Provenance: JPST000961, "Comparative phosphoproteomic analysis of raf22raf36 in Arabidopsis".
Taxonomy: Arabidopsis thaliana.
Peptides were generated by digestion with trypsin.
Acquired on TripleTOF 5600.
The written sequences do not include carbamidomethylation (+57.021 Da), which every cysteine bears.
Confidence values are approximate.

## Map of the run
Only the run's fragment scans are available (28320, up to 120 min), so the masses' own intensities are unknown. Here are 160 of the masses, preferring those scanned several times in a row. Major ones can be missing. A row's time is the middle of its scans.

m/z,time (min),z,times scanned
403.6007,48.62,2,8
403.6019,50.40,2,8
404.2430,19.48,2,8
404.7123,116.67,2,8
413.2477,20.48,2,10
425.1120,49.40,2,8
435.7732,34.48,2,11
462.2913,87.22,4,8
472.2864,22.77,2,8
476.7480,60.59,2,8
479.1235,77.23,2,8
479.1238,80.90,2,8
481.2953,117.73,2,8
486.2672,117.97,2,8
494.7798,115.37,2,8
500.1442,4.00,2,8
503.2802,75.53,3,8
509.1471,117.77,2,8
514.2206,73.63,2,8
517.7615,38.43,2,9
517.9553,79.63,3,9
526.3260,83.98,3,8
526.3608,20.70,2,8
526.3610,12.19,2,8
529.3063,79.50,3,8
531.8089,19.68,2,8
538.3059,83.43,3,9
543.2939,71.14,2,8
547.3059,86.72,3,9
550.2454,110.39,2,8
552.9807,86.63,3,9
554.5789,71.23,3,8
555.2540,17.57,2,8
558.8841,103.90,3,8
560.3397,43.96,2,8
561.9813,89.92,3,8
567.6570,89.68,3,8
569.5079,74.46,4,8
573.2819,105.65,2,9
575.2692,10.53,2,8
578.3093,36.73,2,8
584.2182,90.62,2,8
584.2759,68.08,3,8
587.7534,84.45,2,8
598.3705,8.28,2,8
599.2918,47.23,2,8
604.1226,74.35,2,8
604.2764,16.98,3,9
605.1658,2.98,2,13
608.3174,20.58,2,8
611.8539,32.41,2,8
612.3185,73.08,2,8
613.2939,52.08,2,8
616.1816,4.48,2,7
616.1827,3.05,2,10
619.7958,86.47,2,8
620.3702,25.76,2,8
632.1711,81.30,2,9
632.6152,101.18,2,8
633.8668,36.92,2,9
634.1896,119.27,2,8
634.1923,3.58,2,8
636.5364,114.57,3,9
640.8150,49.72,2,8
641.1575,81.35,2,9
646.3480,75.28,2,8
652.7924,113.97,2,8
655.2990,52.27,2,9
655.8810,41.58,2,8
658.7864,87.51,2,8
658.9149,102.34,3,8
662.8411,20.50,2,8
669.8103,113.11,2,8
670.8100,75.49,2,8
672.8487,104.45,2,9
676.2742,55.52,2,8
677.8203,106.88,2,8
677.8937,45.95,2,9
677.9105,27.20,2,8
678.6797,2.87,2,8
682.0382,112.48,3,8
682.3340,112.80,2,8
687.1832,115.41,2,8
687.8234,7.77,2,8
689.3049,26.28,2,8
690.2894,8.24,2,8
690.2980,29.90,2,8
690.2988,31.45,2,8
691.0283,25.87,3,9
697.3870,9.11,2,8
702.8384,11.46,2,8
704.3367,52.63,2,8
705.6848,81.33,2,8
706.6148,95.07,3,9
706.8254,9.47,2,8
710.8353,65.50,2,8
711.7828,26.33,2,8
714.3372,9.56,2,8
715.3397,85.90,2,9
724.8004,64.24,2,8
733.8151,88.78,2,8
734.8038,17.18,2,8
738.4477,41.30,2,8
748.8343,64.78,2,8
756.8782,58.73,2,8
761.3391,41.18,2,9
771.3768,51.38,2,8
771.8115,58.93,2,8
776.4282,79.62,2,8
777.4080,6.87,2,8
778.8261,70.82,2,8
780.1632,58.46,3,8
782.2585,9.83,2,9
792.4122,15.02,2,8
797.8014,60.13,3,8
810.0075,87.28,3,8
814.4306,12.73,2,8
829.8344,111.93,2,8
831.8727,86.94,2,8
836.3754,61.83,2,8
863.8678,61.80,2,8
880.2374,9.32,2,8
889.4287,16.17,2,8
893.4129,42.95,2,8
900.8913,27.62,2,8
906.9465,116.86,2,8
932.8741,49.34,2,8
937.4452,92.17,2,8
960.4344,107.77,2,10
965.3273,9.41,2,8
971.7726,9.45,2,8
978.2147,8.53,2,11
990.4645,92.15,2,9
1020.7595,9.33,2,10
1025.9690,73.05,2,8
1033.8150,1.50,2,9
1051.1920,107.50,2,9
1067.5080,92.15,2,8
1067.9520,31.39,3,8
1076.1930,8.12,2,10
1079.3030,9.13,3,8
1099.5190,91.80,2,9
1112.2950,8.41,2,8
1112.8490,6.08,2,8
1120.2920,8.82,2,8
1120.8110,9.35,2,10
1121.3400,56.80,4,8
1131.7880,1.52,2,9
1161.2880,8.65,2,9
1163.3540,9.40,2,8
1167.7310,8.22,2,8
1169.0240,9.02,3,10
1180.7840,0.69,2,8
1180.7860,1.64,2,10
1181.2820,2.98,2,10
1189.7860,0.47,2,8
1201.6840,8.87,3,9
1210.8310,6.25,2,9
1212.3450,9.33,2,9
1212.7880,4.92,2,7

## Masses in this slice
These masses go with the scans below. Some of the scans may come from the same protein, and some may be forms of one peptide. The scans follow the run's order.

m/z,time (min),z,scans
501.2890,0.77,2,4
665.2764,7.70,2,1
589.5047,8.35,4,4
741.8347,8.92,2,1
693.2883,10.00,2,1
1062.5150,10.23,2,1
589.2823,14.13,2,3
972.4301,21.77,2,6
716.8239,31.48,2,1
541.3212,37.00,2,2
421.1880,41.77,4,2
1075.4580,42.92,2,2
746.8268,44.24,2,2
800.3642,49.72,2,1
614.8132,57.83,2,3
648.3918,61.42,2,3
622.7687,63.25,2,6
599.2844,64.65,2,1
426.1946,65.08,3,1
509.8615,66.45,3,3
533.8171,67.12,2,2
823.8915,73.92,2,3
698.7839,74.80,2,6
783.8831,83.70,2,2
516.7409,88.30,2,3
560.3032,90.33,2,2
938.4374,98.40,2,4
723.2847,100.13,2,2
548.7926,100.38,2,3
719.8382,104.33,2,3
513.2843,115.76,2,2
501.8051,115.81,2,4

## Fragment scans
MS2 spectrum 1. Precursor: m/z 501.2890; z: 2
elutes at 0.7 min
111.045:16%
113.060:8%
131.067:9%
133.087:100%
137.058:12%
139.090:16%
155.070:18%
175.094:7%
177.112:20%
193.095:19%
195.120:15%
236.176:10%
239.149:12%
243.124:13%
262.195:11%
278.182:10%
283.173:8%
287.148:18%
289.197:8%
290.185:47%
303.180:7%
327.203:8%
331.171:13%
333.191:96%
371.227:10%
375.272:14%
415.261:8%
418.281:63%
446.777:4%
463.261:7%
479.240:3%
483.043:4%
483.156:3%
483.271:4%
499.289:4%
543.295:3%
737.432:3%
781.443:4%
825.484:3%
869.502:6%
Peak assignments: no ion series assigned
First choice: unassigned

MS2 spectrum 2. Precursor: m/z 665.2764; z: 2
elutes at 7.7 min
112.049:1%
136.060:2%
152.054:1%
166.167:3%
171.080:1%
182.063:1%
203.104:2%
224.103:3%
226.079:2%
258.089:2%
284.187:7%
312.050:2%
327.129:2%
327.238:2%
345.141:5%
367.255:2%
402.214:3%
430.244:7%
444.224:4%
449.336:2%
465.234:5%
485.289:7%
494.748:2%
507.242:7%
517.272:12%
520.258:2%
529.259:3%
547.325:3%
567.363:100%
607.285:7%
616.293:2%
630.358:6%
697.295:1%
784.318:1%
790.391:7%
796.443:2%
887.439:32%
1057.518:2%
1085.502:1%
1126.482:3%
Peak assignments:
430.244 → y4
517.272 → y5 +S
630.358 → y6 +L
790.391 → y7 +C
887.439 → y8 +P
444.224 → y8^2
494.748 → y9^2 +T
1057.518 → y10-H3PO4
529.259 → y10-H3PO4^2
345.141 → b4-H3PO4
616.293 → precursor-H3PO4^2
First choice: SSS[Phospho]TPCLSPTGR (confidence 0.70) or SSST[Phospho]PCLSPTGR (confidence 0.20)
Positional isomers that this scan does not fully resolve.

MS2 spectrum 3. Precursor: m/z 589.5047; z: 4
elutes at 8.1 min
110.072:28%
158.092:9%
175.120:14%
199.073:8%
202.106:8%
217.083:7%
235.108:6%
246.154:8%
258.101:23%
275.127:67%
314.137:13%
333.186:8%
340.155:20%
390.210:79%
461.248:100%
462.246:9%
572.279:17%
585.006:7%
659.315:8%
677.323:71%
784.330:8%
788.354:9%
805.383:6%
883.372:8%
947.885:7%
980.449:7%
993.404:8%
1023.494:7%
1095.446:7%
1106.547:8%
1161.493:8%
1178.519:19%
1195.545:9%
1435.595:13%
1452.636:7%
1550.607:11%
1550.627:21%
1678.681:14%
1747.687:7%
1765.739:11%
Peak assignments:
175.120 → y1 +R
246.154 → y2 +A
333.186 → y3 +S
390.210 → y4 +G
461.248 → y5 +A
677.323 → y7 +SE
805.383 → y8 +Q
1178.519 → y12
275.127 → b2 +HH
993.404 → b7
1435.595 → b12
1550.627 → b13 +D
1678.681 → b14 +Q
1765.739 → b15 +S
883.372 → b15^2
947.885 → b16^2 +E
158.092 → y1-NH3
572.279 → y6-H2O
659.315 → y7-H2O
788.354 → y8-NH3
1161.493 → y12-NH3
1452.636 → b13-H3PO4
1747.687 → b15-H2O
585.006 → precursor-H2O^4
199.073 → SE-H2O internal
217.083 → SE internal
235.108 → FS internal
110.072 → H immonium
First choice: HHT[Phospho]FSFRPSSGNDQSEAGSAR (confidence 0.40) or HHTFS[Phospho]FRPSSGNDQSEAGSAR (confidence 0.35) or HHTFSFRPS[Phospho]SGNDQSEAGSAR (confidence 0.15) or HHTFSFRPSS[Phospho]GNDQSEAGSAR (confidence 0.10)
Positional isomers that this scan does not fully resolve.

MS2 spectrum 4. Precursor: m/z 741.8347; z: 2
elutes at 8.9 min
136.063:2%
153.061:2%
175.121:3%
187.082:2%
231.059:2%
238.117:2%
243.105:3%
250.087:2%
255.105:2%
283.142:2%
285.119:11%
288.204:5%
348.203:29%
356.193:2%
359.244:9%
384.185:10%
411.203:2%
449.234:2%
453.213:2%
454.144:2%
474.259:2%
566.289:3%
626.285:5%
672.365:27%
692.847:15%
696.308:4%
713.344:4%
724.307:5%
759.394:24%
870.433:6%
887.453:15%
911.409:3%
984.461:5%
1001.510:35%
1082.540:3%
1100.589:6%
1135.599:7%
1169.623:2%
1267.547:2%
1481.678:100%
Peak assignments:
175.121 → y1 +R
288.204 → y2 +I
359.244 → y3 +A
474.259 → y4 +D
672.365 → y6 +PT
759.394 → y7 +S
887.453 → y8 +Q
1001.510 → y9 +N
1100.589 → y10 +V
870.433 → y8-NH3
984.461 → y9-NH3
1082.540 → y10-H2O
285.119 → b3-H3PO4
384.185 → b4-H3PO4
626.285 → b6-H3PO4
911.409 → b9-H3PO4
692.847 → precursor-H3PO4^2
First choice: T[Phospho]NSVNQSPTDAIR (confidence 0.75) or TNS[Phospho]VNQSPTDAIR (confidence 0.25)
Positional isomers that this scan does not fully resolve.

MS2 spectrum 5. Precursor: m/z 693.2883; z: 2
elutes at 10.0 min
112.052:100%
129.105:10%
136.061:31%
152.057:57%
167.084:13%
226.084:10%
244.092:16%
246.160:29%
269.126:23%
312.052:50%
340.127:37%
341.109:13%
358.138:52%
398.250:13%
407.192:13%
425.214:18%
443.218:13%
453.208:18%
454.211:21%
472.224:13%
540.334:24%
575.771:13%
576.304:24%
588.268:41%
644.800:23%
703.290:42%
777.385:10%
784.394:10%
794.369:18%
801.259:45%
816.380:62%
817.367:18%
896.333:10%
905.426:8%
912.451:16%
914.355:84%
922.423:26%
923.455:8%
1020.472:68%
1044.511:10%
Peak assignments:
801.259 → y7
914.355 → y8 +I
244.092 → b2 +EN
358.138 → b3 +N
588.268 → y6-H3PO4
703.290 → y7-H3PO4
816.380 → y8-H3PO4
896.333 → y8-H2O
226.084 → b2-H2O
340.127 → b3-H2O
341.109 → b3-NH3
453.208 → b4-H2O
First choice: ENNIIDAGDS[Phospho]EK as its M+1 isotope (confidence 0.90)

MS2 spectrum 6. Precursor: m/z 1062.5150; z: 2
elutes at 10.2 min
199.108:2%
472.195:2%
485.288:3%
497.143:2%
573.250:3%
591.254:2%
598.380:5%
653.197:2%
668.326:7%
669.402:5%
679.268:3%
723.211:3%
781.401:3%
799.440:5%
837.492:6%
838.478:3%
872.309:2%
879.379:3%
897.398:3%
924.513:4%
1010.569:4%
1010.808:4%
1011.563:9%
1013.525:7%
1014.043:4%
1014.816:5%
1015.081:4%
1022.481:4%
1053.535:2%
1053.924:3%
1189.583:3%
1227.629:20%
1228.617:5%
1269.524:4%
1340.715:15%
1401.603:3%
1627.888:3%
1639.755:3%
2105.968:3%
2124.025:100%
Peak assignments:
485.288 → y5
669.402 → y7 +AL
837.492 → y9 +PA
924.513 → y10 +S
1011.563 → y11 +S
1227.629 → y13 +SE
1340.715 → y14 +I
1627.888 → y17 +SSI
897.398 → b8
1639.755 → b16
573.250 → b6-H3PO4
879.379 → b8-H2O
1269.524 → b12-H2O
1013.525 → precursor-H3PO4^2
2124.025 → precursor
First choice: S[Phospho]LSESSIISESSPAALGPVGR (confidence 0.55) or SLS[Phospho]ESSIISESSPAALGPVGR (confidence 0.15) or SLSES[Phospho]SIISESSPAALGPVGR (confidence 0.10) or SLSESS[Phospho]IISESSPAALGPVGR (confidence 0.05)
Positional isomers that this scan does not fully resolve.

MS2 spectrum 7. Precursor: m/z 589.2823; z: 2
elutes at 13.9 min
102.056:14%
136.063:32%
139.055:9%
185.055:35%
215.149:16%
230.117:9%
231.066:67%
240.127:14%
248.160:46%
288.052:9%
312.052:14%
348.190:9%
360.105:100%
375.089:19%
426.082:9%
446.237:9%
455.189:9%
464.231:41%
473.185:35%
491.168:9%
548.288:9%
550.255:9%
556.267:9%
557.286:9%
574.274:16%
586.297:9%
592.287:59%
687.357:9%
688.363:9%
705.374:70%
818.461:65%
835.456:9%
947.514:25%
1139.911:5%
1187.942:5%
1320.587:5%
Peak assignments:
248.160 → y2 +TK
464.231 → y4 +TD
592.287 → y5 +Q
705.374 → y6 +L
818.461 → y7 +L
947.514 → y8 +E
231.066 → b2 +DD
360.105 → b3 +E
473.185 → b4 +L
574.274 → y5-H2O
687.357 → y6-H2O
688.363 → y6-NH3
102.056 → E immonium
First choice: DDELLQTDTK (confidence 0.99)

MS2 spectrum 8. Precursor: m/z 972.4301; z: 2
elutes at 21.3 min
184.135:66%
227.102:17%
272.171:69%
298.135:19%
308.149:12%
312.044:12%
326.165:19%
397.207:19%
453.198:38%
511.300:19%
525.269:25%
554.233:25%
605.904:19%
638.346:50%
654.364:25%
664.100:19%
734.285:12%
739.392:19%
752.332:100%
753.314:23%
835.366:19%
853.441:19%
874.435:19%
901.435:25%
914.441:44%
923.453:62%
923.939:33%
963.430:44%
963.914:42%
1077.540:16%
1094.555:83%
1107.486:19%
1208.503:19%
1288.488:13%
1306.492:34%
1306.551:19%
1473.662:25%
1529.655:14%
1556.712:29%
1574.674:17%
Peak assignments:
272.171 → y2 +PR
554.233 → y4 +TT[Phospho]
752.332 → y6 +PT
1306.492 → y11
326.165 → b3 +VPE
397.207 → b4 +A
525.269 → b5 +Q
638.346 → b6 +I
739.392 → b7 +T
853.441 → b8 +N
654.364 → y6-H3PO4
835.366 → y7-H3PO4
1107.486 → y10-H3PO4
1288.488 → y11-H2O
1529.655 → y13-H2O
1094.555 → b11-H3PO4
1473.662 → b14-H2O
923.453 → precursor-H3PO4^2
963.430 → precursor-H2O^2
963.914 → precursor-NH3^2
227.102 → PE internal
First choice: VPEAQITNSAT[Phospho]PTTT[Phospho]PR (confidence 0.75) or VPEAQITNS[Phospho]ATPTTT[Phospho]PR (confidence 0.10) or VPEAQITNSAT[Phospho]PTT[Phospho]TPR (confidence 0.05)
Positional isomers that this scan does not fully resolve.

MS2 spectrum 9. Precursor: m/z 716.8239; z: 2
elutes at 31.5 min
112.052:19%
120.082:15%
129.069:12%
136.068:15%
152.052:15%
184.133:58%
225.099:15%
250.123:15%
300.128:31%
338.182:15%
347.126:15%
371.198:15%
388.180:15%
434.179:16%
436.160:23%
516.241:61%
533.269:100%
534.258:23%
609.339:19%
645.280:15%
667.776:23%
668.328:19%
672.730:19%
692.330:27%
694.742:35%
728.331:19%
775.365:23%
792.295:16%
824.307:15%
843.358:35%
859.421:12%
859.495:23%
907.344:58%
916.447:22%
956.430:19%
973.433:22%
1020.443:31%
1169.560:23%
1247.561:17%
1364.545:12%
Peak assignments:
516.241 → y4
645.280 → y5 +E
907.344 → y7 +DM[Oxidation]
1020.443 → y8 +L
1247.561 → y10 +NL
300.128 → b3 +GQN
956.430 → y8-CH4SO
First choice: GQNLLDM[Oxidation]EPEDR (confidence 0.99)

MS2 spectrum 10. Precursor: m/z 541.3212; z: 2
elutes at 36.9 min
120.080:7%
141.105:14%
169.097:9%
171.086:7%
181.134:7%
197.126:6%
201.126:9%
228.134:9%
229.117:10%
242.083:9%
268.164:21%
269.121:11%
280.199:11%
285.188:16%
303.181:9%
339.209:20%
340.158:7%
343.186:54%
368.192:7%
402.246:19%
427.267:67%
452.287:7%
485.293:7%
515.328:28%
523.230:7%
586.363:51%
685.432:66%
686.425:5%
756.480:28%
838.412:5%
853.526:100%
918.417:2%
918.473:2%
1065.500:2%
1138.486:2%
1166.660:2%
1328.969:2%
Peak assignments:
303.181 → y2 +QR
402.246 → y3 +V
515.328 → y4 +I
586.363 → y5 +A
685.432 → y6 +V
756.480 → y7 +A
853.526 → y8 +P
427.267 → y8^2
229.117 → b2 +VE
201.126 → a2
169.097 → PA internal
228.134 → VQ internal
268.164 → PAV internal
452.287 → PAVAI internal
First choice: VEPAVAIVQR (confidence 0.99)

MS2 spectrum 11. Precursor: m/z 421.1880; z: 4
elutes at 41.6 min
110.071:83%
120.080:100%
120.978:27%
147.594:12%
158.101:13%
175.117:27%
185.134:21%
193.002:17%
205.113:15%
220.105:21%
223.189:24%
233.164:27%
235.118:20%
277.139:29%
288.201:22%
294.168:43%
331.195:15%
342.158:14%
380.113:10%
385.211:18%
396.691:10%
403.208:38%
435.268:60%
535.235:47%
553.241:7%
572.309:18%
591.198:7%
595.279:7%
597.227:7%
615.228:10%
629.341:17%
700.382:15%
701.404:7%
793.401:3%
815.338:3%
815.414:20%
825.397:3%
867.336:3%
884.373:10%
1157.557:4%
Peak assignments:
175.117 → y1 +R
288.201 → y2 +L
435.268 → y3 +F
629.341 → y5 +GH
700.382 → y6 +A
815.414 → y7 +D
294.168 → b2 +RH
553.241 → b5 +SGD
277.139 → b2-NH3
535.235 → b5-H2O
884.373 → b8-H3PO4
615.228 → b11-H2O^2
396.691 → precursor-H3PO4^4
110.071 → H immonium
120.080 → F immonium
First choice: RHSGDFS[Phospho]DAGHFLR (confidence 0.85) or RHS[Phospho]GDFSDAGHFLR (confidence 0.15)
Positional isomers that this scan does not fully resolve.

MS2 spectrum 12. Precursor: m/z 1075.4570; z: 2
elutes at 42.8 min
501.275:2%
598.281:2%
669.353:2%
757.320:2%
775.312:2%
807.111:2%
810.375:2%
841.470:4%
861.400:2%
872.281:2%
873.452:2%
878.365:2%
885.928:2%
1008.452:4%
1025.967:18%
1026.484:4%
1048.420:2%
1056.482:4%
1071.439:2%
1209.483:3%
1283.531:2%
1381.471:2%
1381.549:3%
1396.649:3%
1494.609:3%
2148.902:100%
Peak assignments: no ion series assigned
First choice: no confident match

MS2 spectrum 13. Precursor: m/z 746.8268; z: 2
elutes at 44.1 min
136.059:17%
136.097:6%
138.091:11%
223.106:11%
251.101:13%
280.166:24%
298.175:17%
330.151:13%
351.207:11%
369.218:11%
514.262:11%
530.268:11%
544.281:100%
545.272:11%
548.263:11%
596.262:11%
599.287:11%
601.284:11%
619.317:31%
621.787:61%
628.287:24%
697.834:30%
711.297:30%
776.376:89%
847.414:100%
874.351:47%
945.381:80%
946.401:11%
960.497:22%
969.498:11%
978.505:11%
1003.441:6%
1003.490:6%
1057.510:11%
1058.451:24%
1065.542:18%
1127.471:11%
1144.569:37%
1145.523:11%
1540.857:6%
Peak assignments:
544.281 → y5
874.351 → y7 +YS[Phospho]
945.381 → y8 +A
1058.451 → y9 +I
621.787 → y11^2 +PS
251.101 → b2 +YS
548.263 → b5 +PSI
619.317 → b6 +A
776.376 → y7-H3PO4
847.414 → y8-H3PO4
960.497 → y9-H3PO4
1127.471 → y10-H2O
1144.569 → y11-H3PO4
330.151 → b3-H2O
530.268 → b5-H2O
223.106 → a2
697.834 → precursor-H3PO4^2
280.166 → PSI-H2O internal
298.175 → PSI internal
First choice: YSPSIAYS[Phospho]PSNAR (confidence 0.90)

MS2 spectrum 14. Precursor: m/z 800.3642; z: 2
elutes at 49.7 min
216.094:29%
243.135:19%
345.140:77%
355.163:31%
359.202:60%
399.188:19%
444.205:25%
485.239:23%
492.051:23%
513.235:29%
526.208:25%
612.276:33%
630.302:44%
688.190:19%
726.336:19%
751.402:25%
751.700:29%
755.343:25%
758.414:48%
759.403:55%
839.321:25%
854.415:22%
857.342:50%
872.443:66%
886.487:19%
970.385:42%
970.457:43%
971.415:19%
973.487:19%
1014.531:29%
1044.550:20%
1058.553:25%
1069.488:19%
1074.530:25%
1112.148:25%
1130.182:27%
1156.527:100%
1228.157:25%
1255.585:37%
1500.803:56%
Peak assignments:
359.202 → y3 +PSR
526.208 → y4 +S[Phospho]
857.342 → y7 +ETT
1069.488 → y9 +VL
1156.527 → y10 +S
1255.585 → y11 +V
216.094 → b2 +TN
345.140 → b3 +E
444.205 → b4 +V
630.302 → b6 +SV
872.443 → b8 +LE
973.487 → b9 +T
1074.530 → b10 +T
839.321 → y7-H2O
1058.553 → y10-H3PO4
513.235 → b5-H2O
854.415 → b8-H2O
243.135 → LE internal
First choice: TNEVSVLETTS[Phospho]PSR (confidence 0.85) or TNEVSVLETT[Phospho]SPSR (confidence 0.10)
Positional isomers that this scan does not fully resolve.

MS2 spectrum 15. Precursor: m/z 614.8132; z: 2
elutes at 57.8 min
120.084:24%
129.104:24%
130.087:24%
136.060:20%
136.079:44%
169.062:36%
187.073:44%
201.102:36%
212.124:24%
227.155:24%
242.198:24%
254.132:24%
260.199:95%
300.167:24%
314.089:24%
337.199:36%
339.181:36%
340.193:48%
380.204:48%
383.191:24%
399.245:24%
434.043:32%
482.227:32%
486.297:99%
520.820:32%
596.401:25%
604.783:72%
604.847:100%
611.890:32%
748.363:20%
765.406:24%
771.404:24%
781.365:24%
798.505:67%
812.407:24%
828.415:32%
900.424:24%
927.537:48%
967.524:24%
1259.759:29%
Peak assignments: no ion series assigned
First choice: not identified

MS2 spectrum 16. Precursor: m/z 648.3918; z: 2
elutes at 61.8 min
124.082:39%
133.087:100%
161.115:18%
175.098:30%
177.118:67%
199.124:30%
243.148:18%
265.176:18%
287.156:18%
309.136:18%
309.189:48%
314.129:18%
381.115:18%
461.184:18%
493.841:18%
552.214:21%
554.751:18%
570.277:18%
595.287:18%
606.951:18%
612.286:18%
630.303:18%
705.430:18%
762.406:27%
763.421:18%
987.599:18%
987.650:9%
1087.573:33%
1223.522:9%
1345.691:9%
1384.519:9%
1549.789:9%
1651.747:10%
Peak assignments: no ion series assigned
First choice: unknown

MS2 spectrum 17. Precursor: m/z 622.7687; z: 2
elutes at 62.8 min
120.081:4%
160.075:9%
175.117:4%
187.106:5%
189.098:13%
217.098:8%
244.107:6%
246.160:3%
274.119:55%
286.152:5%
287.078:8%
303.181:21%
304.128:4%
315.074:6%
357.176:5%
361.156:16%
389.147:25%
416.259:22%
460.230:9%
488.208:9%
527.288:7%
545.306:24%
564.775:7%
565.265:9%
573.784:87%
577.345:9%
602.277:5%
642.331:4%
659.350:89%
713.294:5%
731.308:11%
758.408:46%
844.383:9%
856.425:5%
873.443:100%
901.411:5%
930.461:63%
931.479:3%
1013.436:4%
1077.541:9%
Peak assignments:
175.117 → y1 +R
246.160 → y2 +A
303.181 → y3 +G
416.259 → y4 +I
545.306 → y5 +E
659.350 → y6 +N
758.408 → y7 +V
873.443 → y8 +D
930.461 → y9 +G
1077.541 → y10 +F
315.074 → b2 +S[Phospho]F
286.152 → y3-NH3
527.288 → y5-H2O
642.331 → y6-NH3
856.425 → y8-NH3
217.098 → b2-H3PO4
274.119 → b3-H3PO4
389.147 → b4-H3PO4
488.208 → b5-H3PO4
731.308 → b7-H3PO4
844.383 → b8-H3PO4
901.411 → b9-H3PO4
287.078 → a2
573.784 → precursor-H3PO4^2
357.176 → NEI internal
120.081 → F immonium
First choice: S[Phospho]FGDVNEIGAR (confidence 0.99)

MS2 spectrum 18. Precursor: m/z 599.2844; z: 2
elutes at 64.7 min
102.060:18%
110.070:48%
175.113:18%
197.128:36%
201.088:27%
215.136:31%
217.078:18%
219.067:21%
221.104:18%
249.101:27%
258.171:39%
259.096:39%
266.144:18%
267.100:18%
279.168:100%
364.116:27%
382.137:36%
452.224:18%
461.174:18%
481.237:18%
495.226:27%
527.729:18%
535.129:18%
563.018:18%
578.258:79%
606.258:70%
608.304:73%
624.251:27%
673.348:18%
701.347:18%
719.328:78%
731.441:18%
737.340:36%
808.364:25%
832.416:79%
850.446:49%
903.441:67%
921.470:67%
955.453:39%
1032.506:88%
Peak assignments:
955.453 → y8
624.251 → b5
737.340 → b6 +L
850.446 → b7 +L
921.470 → b8 +A
259.096 → y2-H2O
606.258 → b5-H2O
719.328 → b6-H2O
832.416 → b7-H2O
903.441 → b8-H2O
452.224 → b8-H2O^2
1032.506 → b9-H2O
215.136 → a2
201.088 → AE internal
382.137 → DEH internal
110.070 → H immonium
First choice: EIDEHLLAEE (confidence 0.99)

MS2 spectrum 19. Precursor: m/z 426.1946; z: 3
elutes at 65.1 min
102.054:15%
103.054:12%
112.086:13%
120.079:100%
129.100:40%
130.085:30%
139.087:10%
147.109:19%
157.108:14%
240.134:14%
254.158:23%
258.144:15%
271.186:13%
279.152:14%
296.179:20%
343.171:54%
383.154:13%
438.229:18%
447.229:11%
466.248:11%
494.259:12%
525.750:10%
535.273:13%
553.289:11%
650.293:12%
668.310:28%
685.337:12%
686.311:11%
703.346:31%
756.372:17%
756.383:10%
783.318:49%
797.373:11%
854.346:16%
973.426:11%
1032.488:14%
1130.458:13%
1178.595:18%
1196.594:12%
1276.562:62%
Peak assignments:
494.259 → y4
157.108 → b2^2 +RR
783.318 → b6
854.346 → b7 +A
1130.458 → b9 +FE
129.100 → y1-H2O
130.085 → y1-NH3
258.144 → y2-H2O
296.179 → b2-NH3
685.337 → b6-H3PO4
343.171 → b6-H3PO4^2
383.154 → b6-H2O^2
756.372 → b7-H3PO4
1032.488 → b9-H3PO4
1276.562 → precursor
102.054 → E immonium
112.086 → R-NH3 immonium
120.079 → F immonium
First choice: RRS[Phospho]TSDAFEK (confidence 0.45) or RRSTS[Phospho]DAFEK (confidence 0.30) or RRST[Phospho]SDAFEK (confidence 0.20)
Positional isomers that this scan does not fully resolve.

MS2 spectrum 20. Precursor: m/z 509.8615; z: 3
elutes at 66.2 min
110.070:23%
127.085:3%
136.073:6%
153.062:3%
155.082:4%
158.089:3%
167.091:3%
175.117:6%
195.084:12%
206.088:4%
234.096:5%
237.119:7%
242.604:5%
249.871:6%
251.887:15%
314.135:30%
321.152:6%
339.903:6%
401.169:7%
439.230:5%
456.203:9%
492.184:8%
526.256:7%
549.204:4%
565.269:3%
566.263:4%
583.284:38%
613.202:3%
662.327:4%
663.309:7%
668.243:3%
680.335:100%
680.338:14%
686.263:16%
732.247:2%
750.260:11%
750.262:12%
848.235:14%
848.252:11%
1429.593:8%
Peak assignments:
175.117 → y1 +R
439.230 → y3 +TY
526.256 → y4 +S
583.284 → y5 +G
680.335 → y6 +P
848.235 → b7
321.152 → y2-NH3
565.269 → y5-H2O
566.263 → y5-NH3
662.327 → y6-H2O
663.309 → y6-NH3
314.135 → b3-H2O
401.169 → b4-H3PO4
750.262 → b7-H3PO4
167.091 → a2
127.085 → PG-CO internal
155.082 → PG internal
110.070 → H immonium
136.073 → Y immonium
First choice: HGHS[Phospho]M[Oxidation]SDPGSTYR (confidence 0.65) or HGHSM[Oxidation]S[Phospho]DPGSTYR (confidence 0.30)
Positional isomers that this scan does not fully resolve.

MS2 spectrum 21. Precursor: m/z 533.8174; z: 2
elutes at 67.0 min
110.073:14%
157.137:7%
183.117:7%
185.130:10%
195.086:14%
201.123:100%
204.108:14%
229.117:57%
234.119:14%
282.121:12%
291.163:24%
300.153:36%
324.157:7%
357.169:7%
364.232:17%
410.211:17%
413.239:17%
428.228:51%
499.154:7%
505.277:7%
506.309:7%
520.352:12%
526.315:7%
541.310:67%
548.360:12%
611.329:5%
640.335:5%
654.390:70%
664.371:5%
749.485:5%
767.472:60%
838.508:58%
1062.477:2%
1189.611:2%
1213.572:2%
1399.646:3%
Peak assignments:
291.163 → y3 +GSK
428.228 → y4 +H
541.310 → y5 +I
654.390 → y6 +I
767.472 → y7 +L
838.508 → y8 +A
229.117 → b2 +DL
300.153 → b3 +A
413.239 → b4 +L
526.315 → b5 +I
410.211 → y4-H2O
201.123 → a2
195.086 → HG internal
282.121 → HGS internal
364.232 → IIH internal
110.073 → H immonium
First choice: DLALIIHGSK (confidence 0.99)

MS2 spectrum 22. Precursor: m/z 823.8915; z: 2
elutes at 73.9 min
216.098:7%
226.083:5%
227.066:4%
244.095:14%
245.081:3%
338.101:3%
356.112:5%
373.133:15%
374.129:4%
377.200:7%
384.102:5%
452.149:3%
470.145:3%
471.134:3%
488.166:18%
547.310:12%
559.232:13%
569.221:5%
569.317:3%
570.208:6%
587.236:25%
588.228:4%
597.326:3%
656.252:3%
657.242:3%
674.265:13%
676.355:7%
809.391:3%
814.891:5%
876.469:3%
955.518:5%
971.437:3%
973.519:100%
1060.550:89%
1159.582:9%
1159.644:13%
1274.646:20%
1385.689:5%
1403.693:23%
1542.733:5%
Peak assignments:
377.200 → y3 +TEK
547.310 → y5 +GL
676.355 → y6 +E
876.469 → y8 +SL
973.519 → y9 +P
1060.550 → y10 +S
1159.644 → y11 +V
1274.646 → y12 +D
1403.693 → y13 +E
244.095 → b2 +NE
373.133 → b3 +E
488.166 → b4 +D
587.236 → b5 +V
674.265 → b6 +S
971.437 → b9 +PSL
955.518 → y9-H2O
1385.689 → y13-H2O
226.083 → b2-H2O
227.066 → b2-NH3
356.112 → b3-NH3
470.145 → b4-H2O
471.134 → b4-NH3
569.221 → b5-H2O
570.208 → b5-NH3
656.252 → b6-H2O
657.242 → b6-NH3
216.098 → a2
814.891 → precursor-H2O^2
597.326 → PSLEGL internal
First choice: NEEDVSPSLEGLTEK (confidence 0.99)

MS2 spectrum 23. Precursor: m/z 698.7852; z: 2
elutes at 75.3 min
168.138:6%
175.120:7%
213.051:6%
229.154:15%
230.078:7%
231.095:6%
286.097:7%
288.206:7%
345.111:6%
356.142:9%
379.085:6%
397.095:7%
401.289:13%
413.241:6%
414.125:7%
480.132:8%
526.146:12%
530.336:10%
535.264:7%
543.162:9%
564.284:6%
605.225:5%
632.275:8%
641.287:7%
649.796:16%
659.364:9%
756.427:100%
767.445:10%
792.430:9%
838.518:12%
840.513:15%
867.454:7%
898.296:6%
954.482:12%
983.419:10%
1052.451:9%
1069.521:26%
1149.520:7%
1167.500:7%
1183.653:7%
Peak assignments:
175.120 → y1 +R
288.206 → y2 +L
401.289 → y3 +L
530.336 → y4 +E
659.364 → y5 +E
756.427 → y6 +P
1167.500 → y9 +DS[Phospho]E
230.078 → b2 +DN
867.454 → y7-H2O
954.482 → y8-H3PO4
1069.521 → y9-H3PO4
535.264 → y9-H3PO4^2
632.275 → y10-H2O^2
213.051 → b2-NH3
414.125 → b4-H3PO4
543.162 → b5-H3PO4
898.296 → b8-H3PO4
649.796 → precursor-H3PO4^2
First choice: DNDS[Phospho]EPEELLR (confidence 0.99)

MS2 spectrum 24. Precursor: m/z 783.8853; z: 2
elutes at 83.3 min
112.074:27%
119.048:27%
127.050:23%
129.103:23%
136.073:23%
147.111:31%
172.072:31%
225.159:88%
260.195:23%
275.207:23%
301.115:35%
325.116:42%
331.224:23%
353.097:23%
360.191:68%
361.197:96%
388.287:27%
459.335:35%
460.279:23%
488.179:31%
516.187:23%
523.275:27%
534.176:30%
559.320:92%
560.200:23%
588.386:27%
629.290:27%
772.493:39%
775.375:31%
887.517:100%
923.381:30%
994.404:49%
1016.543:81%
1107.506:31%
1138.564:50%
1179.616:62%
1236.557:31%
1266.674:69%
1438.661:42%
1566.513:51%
Peak assignments:
147.111 → y1 +K
275.207 → y2 +K
388.287 → y3 +L
459.335 → y4 +A
772.493 → y7 +AIE
887.517 → y8 +D
1016.543 → y9 +E
1179.616 → y10 +Y
1266.674 → y11 +S
172.072 → b2 +GN
301.115 → b3 +E
129.103 → y1-H2O
534.176 → b5-NH3
775.375 → precursor-NH3^2
136.073 → Y immonium
First choice: GNESYEDAIEALKK (confidence 0.99)

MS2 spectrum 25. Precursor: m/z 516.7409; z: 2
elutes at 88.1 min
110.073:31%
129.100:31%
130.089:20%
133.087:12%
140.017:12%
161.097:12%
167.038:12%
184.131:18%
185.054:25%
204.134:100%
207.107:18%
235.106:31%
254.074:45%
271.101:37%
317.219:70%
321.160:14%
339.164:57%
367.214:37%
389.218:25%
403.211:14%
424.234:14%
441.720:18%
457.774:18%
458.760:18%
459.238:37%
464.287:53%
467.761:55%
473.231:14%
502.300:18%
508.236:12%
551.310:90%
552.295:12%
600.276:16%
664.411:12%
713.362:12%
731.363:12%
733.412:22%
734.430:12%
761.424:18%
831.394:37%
Peak assignments:
204.134 → y2 +GK
317.219 → y3 +L
464.287 → y4 +F
551.310 → y5 +S
664.411 → y6 +L
831.394 → y7 +S[Phospho]
473.231 → y8^2 +N
733.412 → y7-H3PO4
367.214 → y7-H3PO4^2
424.234 → y8-H3PO4^2
185.054 → b2-NH3
271.101 → b3-H3PO4
731.363 → b7-H3PO4
467.761 → precursor-H3PO4^2
508.236 → precursor-NH3^2
235.106 → SF internal
First choice: SNS[Phospho]LSFLGK (confidence 0.98)

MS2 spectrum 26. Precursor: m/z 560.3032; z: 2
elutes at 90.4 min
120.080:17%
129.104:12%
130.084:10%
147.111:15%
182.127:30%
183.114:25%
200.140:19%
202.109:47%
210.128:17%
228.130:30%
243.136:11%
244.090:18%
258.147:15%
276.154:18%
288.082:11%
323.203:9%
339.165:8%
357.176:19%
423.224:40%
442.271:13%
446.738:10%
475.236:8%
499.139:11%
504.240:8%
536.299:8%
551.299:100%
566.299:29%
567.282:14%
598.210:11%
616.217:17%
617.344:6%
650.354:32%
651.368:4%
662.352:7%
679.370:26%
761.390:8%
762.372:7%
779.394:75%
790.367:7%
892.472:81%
Peak assignments:
147.111 → y1 +K
276.154 → y2 +E
423.224 → y3 +F
536.299 → y4 +I
650.354 → y5 +N
779.394 → y6 +E
892.472 → y7 +I
446.738 → y7^2
228.130 → b2 +QV
130.084 → y1-NH3
258.147 → y2-H2O
761.390 → y6-H2O
762.372 → y6-NH3
210.128 → b2-H2O
323.203 → b3-H2O
566.299 → b5-H2O
567.282 → b5-NH3
679.370 → b6-H2O
200.140 → a2
551.299 → precursor-H2O^2
244.090 → EN internal
339.165 → IEN-H2O internal
357.176 → IEN internal
504.240 → ENIF internal
120.080 → F immonium
First choice: QVIENIFEK (confidence 0.99)

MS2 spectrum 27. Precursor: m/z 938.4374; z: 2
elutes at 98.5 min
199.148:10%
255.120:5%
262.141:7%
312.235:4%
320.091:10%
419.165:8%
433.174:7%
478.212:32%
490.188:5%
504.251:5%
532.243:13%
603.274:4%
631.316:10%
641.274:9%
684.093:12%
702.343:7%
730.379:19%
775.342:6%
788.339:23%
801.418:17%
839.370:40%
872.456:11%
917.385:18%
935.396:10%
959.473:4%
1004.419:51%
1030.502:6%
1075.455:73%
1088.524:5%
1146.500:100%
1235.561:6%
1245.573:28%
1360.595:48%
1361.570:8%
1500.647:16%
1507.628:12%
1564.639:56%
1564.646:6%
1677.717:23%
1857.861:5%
Peak assignments:
262.141 → y2 +DK
478.212 → y4 +SE
641.274 → y5 +Y
788.339 → y6 +F
917.385 → y7 +E
1004.419 → y8 +S
1075.455 → y9 +A
1146.500 → y10 +A
1245.573 → y11 +V
1360.595 → y12 +D
1507.628 → y13 +M[Oxidation]
1564.646 → y14 +G
1677.717 → y15 +I
839.370 → y15^2
199.148 → b2 +VV
631.316 → b6
730.379 → b7 +V
801.418 → b8 +A
872.456 → b9 +A
959.473 → b10 +S
1088.524 → b11 +E
1500.647 → y14-CH4SO
320.091 → GM[Oxidation]D internal
433.174 → IGM[Oxidation]D internal
First choice: VVIGM[Oxidation]DVAASEFYSEDK (confidence 0.99)

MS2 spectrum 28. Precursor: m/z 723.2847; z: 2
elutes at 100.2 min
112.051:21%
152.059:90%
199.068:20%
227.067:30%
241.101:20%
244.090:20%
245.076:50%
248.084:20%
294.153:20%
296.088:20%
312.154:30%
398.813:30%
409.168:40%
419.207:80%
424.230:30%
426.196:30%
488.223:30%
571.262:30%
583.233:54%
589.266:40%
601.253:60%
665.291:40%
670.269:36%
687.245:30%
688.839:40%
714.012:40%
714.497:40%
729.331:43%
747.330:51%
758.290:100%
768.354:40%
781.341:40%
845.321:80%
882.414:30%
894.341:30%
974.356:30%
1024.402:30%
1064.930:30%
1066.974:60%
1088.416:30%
Peak assignments:
419.207 → y3 +PM[Oxidation]R
687.245 → y5 +TS[Phospho]
758.290 → y6 +A
845.321 → y7 +S
974.356 → y8 +E
1088.416 → y9 +N
245.076 → b2 +ED
601.253 → b5 +LNE
488.223 → y4-H3PO4
589.266 → y5-H3PO4
1024.402 → y9-CH4SO
227.067 → b2-H2O
583.233 → b5-H2O
670.269 → b6-H2O
First choice: EDLNESATS[Phospho]PM[Oxidation]R (confidence 0.98)

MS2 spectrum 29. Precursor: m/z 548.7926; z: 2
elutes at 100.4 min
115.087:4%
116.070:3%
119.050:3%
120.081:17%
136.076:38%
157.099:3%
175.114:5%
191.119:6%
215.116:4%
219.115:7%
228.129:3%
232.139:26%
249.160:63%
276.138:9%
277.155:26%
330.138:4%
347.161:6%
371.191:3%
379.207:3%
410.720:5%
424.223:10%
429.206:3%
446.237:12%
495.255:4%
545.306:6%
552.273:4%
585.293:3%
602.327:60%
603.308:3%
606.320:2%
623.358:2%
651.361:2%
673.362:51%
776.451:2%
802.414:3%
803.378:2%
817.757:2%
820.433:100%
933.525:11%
Peak assignments:
232.139 → y2 +GR
446.237 → y4 +VD
545.306 → y5 +V
602.327 → y6 +G
673.362 → y7 +A
820.433 → y8 +F
410.720 → y8^2
933.525 → y9 +L
277.155 → b2 +YL
424.223 → b3 +F
495.255 → b4 +A
651.361 → b6 +GV
215.116 → y2-NH3
330.138 → y3-NH3
429.206 → y4-NH3
585.293 → y6-NH3
802.414 → y8-H2O
249.160 → a2
623.358 → a6
157.099 → GV internal
371.191 → GVVD internal
120.081 → F immonium
136.076 → Y immonium
First choice: YLFAGVVDGR (confidence 0.99)

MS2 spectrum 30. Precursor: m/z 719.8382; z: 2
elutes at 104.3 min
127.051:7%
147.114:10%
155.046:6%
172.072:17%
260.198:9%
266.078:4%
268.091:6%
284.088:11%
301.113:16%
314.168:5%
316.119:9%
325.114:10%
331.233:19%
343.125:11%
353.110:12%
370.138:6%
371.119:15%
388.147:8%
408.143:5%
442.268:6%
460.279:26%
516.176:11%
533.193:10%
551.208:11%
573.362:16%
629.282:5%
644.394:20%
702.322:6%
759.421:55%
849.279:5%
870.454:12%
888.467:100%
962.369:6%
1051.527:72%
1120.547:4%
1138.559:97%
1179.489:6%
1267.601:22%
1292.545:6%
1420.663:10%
Relative to scan 24, this peptide measures about 128.09 Da lighter. The peaks in common include that scan's b2, b3 and y1. Moved by the same mass: that scan's y3 to 260.198 (y2 here), y4 to 331.233 (y3 here), y7 to 644.394 (y6 here), y8 to 759.421 (y7 here), y9 to 888.467 (y8 here).
Peak assignments:
147.114 → y1 +K
260.198 → y2 +L
331.233 → y3 +A
460.279 → y4 +E
573.362 → y5 +I
644.394 → y6 +A
759.421 → y7 +D
888.467 → y8 +E
1051.527 → y9 +Y
1138.559 → y10 +S
1267.601 → y11 +E
172.072 → b2 +GN
301.113 → b3 +E
388.147 → b4 +S
551.208 → b5 +Y
1179.489 → b11
1292.545 → b12 +L
442.268 → y4-H2O
870.454 → y8-H2O
1120.547 → y10-H2O
155.046 → b2-NH3
284.088 → b3-NH3
370.138 → b4-H2O
371.119 → b4-NH3
533.193 → b5-H2O
849.279 → b8-NH3
962.369 → b9-NH3
314.168 → AIE internal
First choice: GNESYEDAIEALK (confidence 0.99)

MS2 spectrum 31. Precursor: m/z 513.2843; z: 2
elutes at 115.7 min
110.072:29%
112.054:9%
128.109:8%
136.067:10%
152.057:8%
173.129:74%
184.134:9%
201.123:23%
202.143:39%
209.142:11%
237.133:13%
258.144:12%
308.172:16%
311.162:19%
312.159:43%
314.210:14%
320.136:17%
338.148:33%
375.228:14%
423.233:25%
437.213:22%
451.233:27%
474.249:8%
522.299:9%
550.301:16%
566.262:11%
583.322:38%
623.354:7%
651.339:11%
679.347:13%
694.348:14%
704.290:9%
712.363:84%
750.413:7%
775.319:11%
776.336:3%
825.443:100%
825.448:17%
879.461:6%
Peak assignments:
375.228 → y3 +VEK
583.322 → y5 +AH
712.363 → y6 +E
825.448 → y7 +I
201.123 → b2 +SL
314.210 → b3 +I
651.339 → b6 +EAH
750.413 → b7 +V
879.461 → b8 +E
258.144 → y2-H2O
694.348 → y6-H2O
173.129 → a2
623.354 → a6
209.142 → HV-CO internal
237.133 → HV internal
308.172 → AHV internal
320.136 → EAH-H2O internal
338.148 → EAH internal
437.213 → EAHV internal
451.233 → IEAH internal
110.072 → H immonium
First choice: SLIEAHVEK (confidence 0.99)

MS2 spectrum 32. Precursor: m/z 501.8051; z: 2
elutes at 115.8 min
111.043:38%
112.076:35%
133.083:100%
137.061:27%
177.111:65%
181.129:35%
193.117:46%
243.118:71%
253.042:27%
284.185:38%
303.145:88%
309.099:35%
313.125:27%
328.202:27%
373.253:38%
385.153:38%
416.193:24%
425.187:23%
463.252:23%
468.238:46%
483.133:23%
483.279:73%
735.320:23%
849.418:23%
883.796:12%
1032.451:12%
Peak assignments: no ion series assigned
First choice: unidentified

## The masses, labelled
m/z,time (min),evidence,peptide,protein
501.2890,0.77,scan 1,unlabelled,-
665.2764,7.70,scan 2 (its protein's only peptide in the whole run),SSS[Phospho]TPCLSPTGR (site uncertain),PI4KG7 (rests on one peptide)
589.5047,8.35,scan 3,HHT[Phospho]FSFRPSSGNDQSEAGSAR (site uncertain),At1g56220
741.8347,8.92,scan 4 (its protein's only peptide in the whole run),T[Phospho]NSVNQSPTDAIR (site uncertain),MQJ2.13 (rests on one peptide)
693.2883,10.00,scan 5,ENNIIDAGDS[Phospho]EK as its M+1 isotope,SAP domain-containing protein (A0A178V0X9)
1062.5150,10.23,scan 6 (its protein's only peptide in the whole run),S[Phospho]LSESSIISESSPAALGPVGR (site uncertain),SAC2 (rests on one peptide)
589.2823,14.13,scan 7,DDELLQTDTK,At5g02240
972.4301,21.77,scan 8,VPEAQITNSAT[Phospho]PTTT[Phospho]PR (site uncertain),SAP domain-containing protein (A0A178V0X9)
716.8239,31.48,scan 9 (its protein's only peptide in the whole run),GQNLLDM[Oxidation]EPEDR,ABCI6 (rests on one peptide)
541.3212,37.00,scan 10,VEPAVAIVQR,GLU1
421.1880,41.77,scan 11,RHSGDFS[Phospho]DAGHFLR (site uncertain),FLZ6
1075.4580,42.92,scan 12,unlabelled,-
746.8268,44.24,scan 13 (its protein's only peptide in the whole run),YSPSIAYS[Phospho]PSNAR,NRPB1 (rests on one peptide)
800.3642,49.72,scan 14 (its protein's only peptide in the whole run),TNEVSVLETTS[Phospho]PSR (site uncertain),Acyl-CoA N-acyltransferase with RING/FYVE/PHD-type zinc finger protein (A0A1P8B7I1) (rests on one peptide)
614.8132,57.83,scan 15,unlabelled,-
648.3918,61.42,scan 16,unlabelled,-
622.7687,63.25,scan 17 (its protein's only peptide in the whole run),S[Phospho]FGDVNEIGAR,At4g32285 (rests on one peptide)
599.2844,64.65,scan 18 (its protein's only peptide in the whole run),EIDEHLLAEE,MLP28 (or a close relative) (rests on one peptide)
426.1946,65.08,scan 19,RRS[Phospho]TSDAFEK (site uncertain),At1g56220
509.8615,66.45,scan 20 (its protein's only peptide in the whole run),HGHS[Phospho]M[Oxidation]SDPGSTYR (site uncertain),E1 ALPHA (or a close relative) (rests on one peptide)
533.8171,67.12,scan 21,DLALIIHGSK,CICDH
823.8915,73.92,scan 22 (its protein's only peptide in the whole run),NEEDVSPSLEGLTEK,MP3 (rests on one peptide)
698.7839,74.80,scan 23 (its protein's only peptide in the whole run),DNDS[Phospho]EPEELLR,CIP7 (rests on one peptide)
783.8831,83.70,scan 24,GNESYEDAIEALKK,BCA2
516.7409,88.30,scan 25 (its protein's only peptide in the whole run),SNS[Phospho]LSFLGK,UBP8 (rests on one peptide)
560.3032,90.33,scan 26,QVIENIFEK,GLU1
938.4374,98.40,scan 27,VVIGM[Oxidation]DVAASEFYSEDK,ENO2
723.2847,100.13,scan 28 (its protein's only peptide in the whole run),EDLNESATS[Phospho]PM[Oxidation]R,At1g01440 (Q6NQ63) (rests on one peptide)
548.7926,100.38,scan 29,YLFAGVVDGR,MS1 (or a close relative)
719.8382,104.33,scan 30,GNESYEDAIEALK,BCA2
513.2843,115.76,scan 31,SLIEAHVEK,GLU1
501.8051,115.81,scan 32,unlabelled,-

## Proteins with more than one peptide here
- Scans 3 and 19: 2 peptides of Dormancy-associated protein homolog 3 (At1g56220, Q8LD26). These scans cover residues 27-47 and 110-119 of its 137 residues.
- Scans 5 and 8: 2 peptides of SAP domain-containing protein (AXX17_At4g45060, A0A178V0X9). These scans cover residues 302-313 and 407-423 of its 635 residues.
- Scans 10, 26 and 31: 3 peptides of Ferredoxin-dependent glutamate synthase 1, chloroplastic/mitochondrial (GLU1, Q9ZNZ7). These scans cover residues 196-204, 961-970 and 1563-1571 of its 1622 residues.
- Scans 24 and 30: 2 peptides of Beta carbonic anhydrase 2, chloroplastic (BCA2, P42737). These scans cover residues 74-87 of its 331 residues.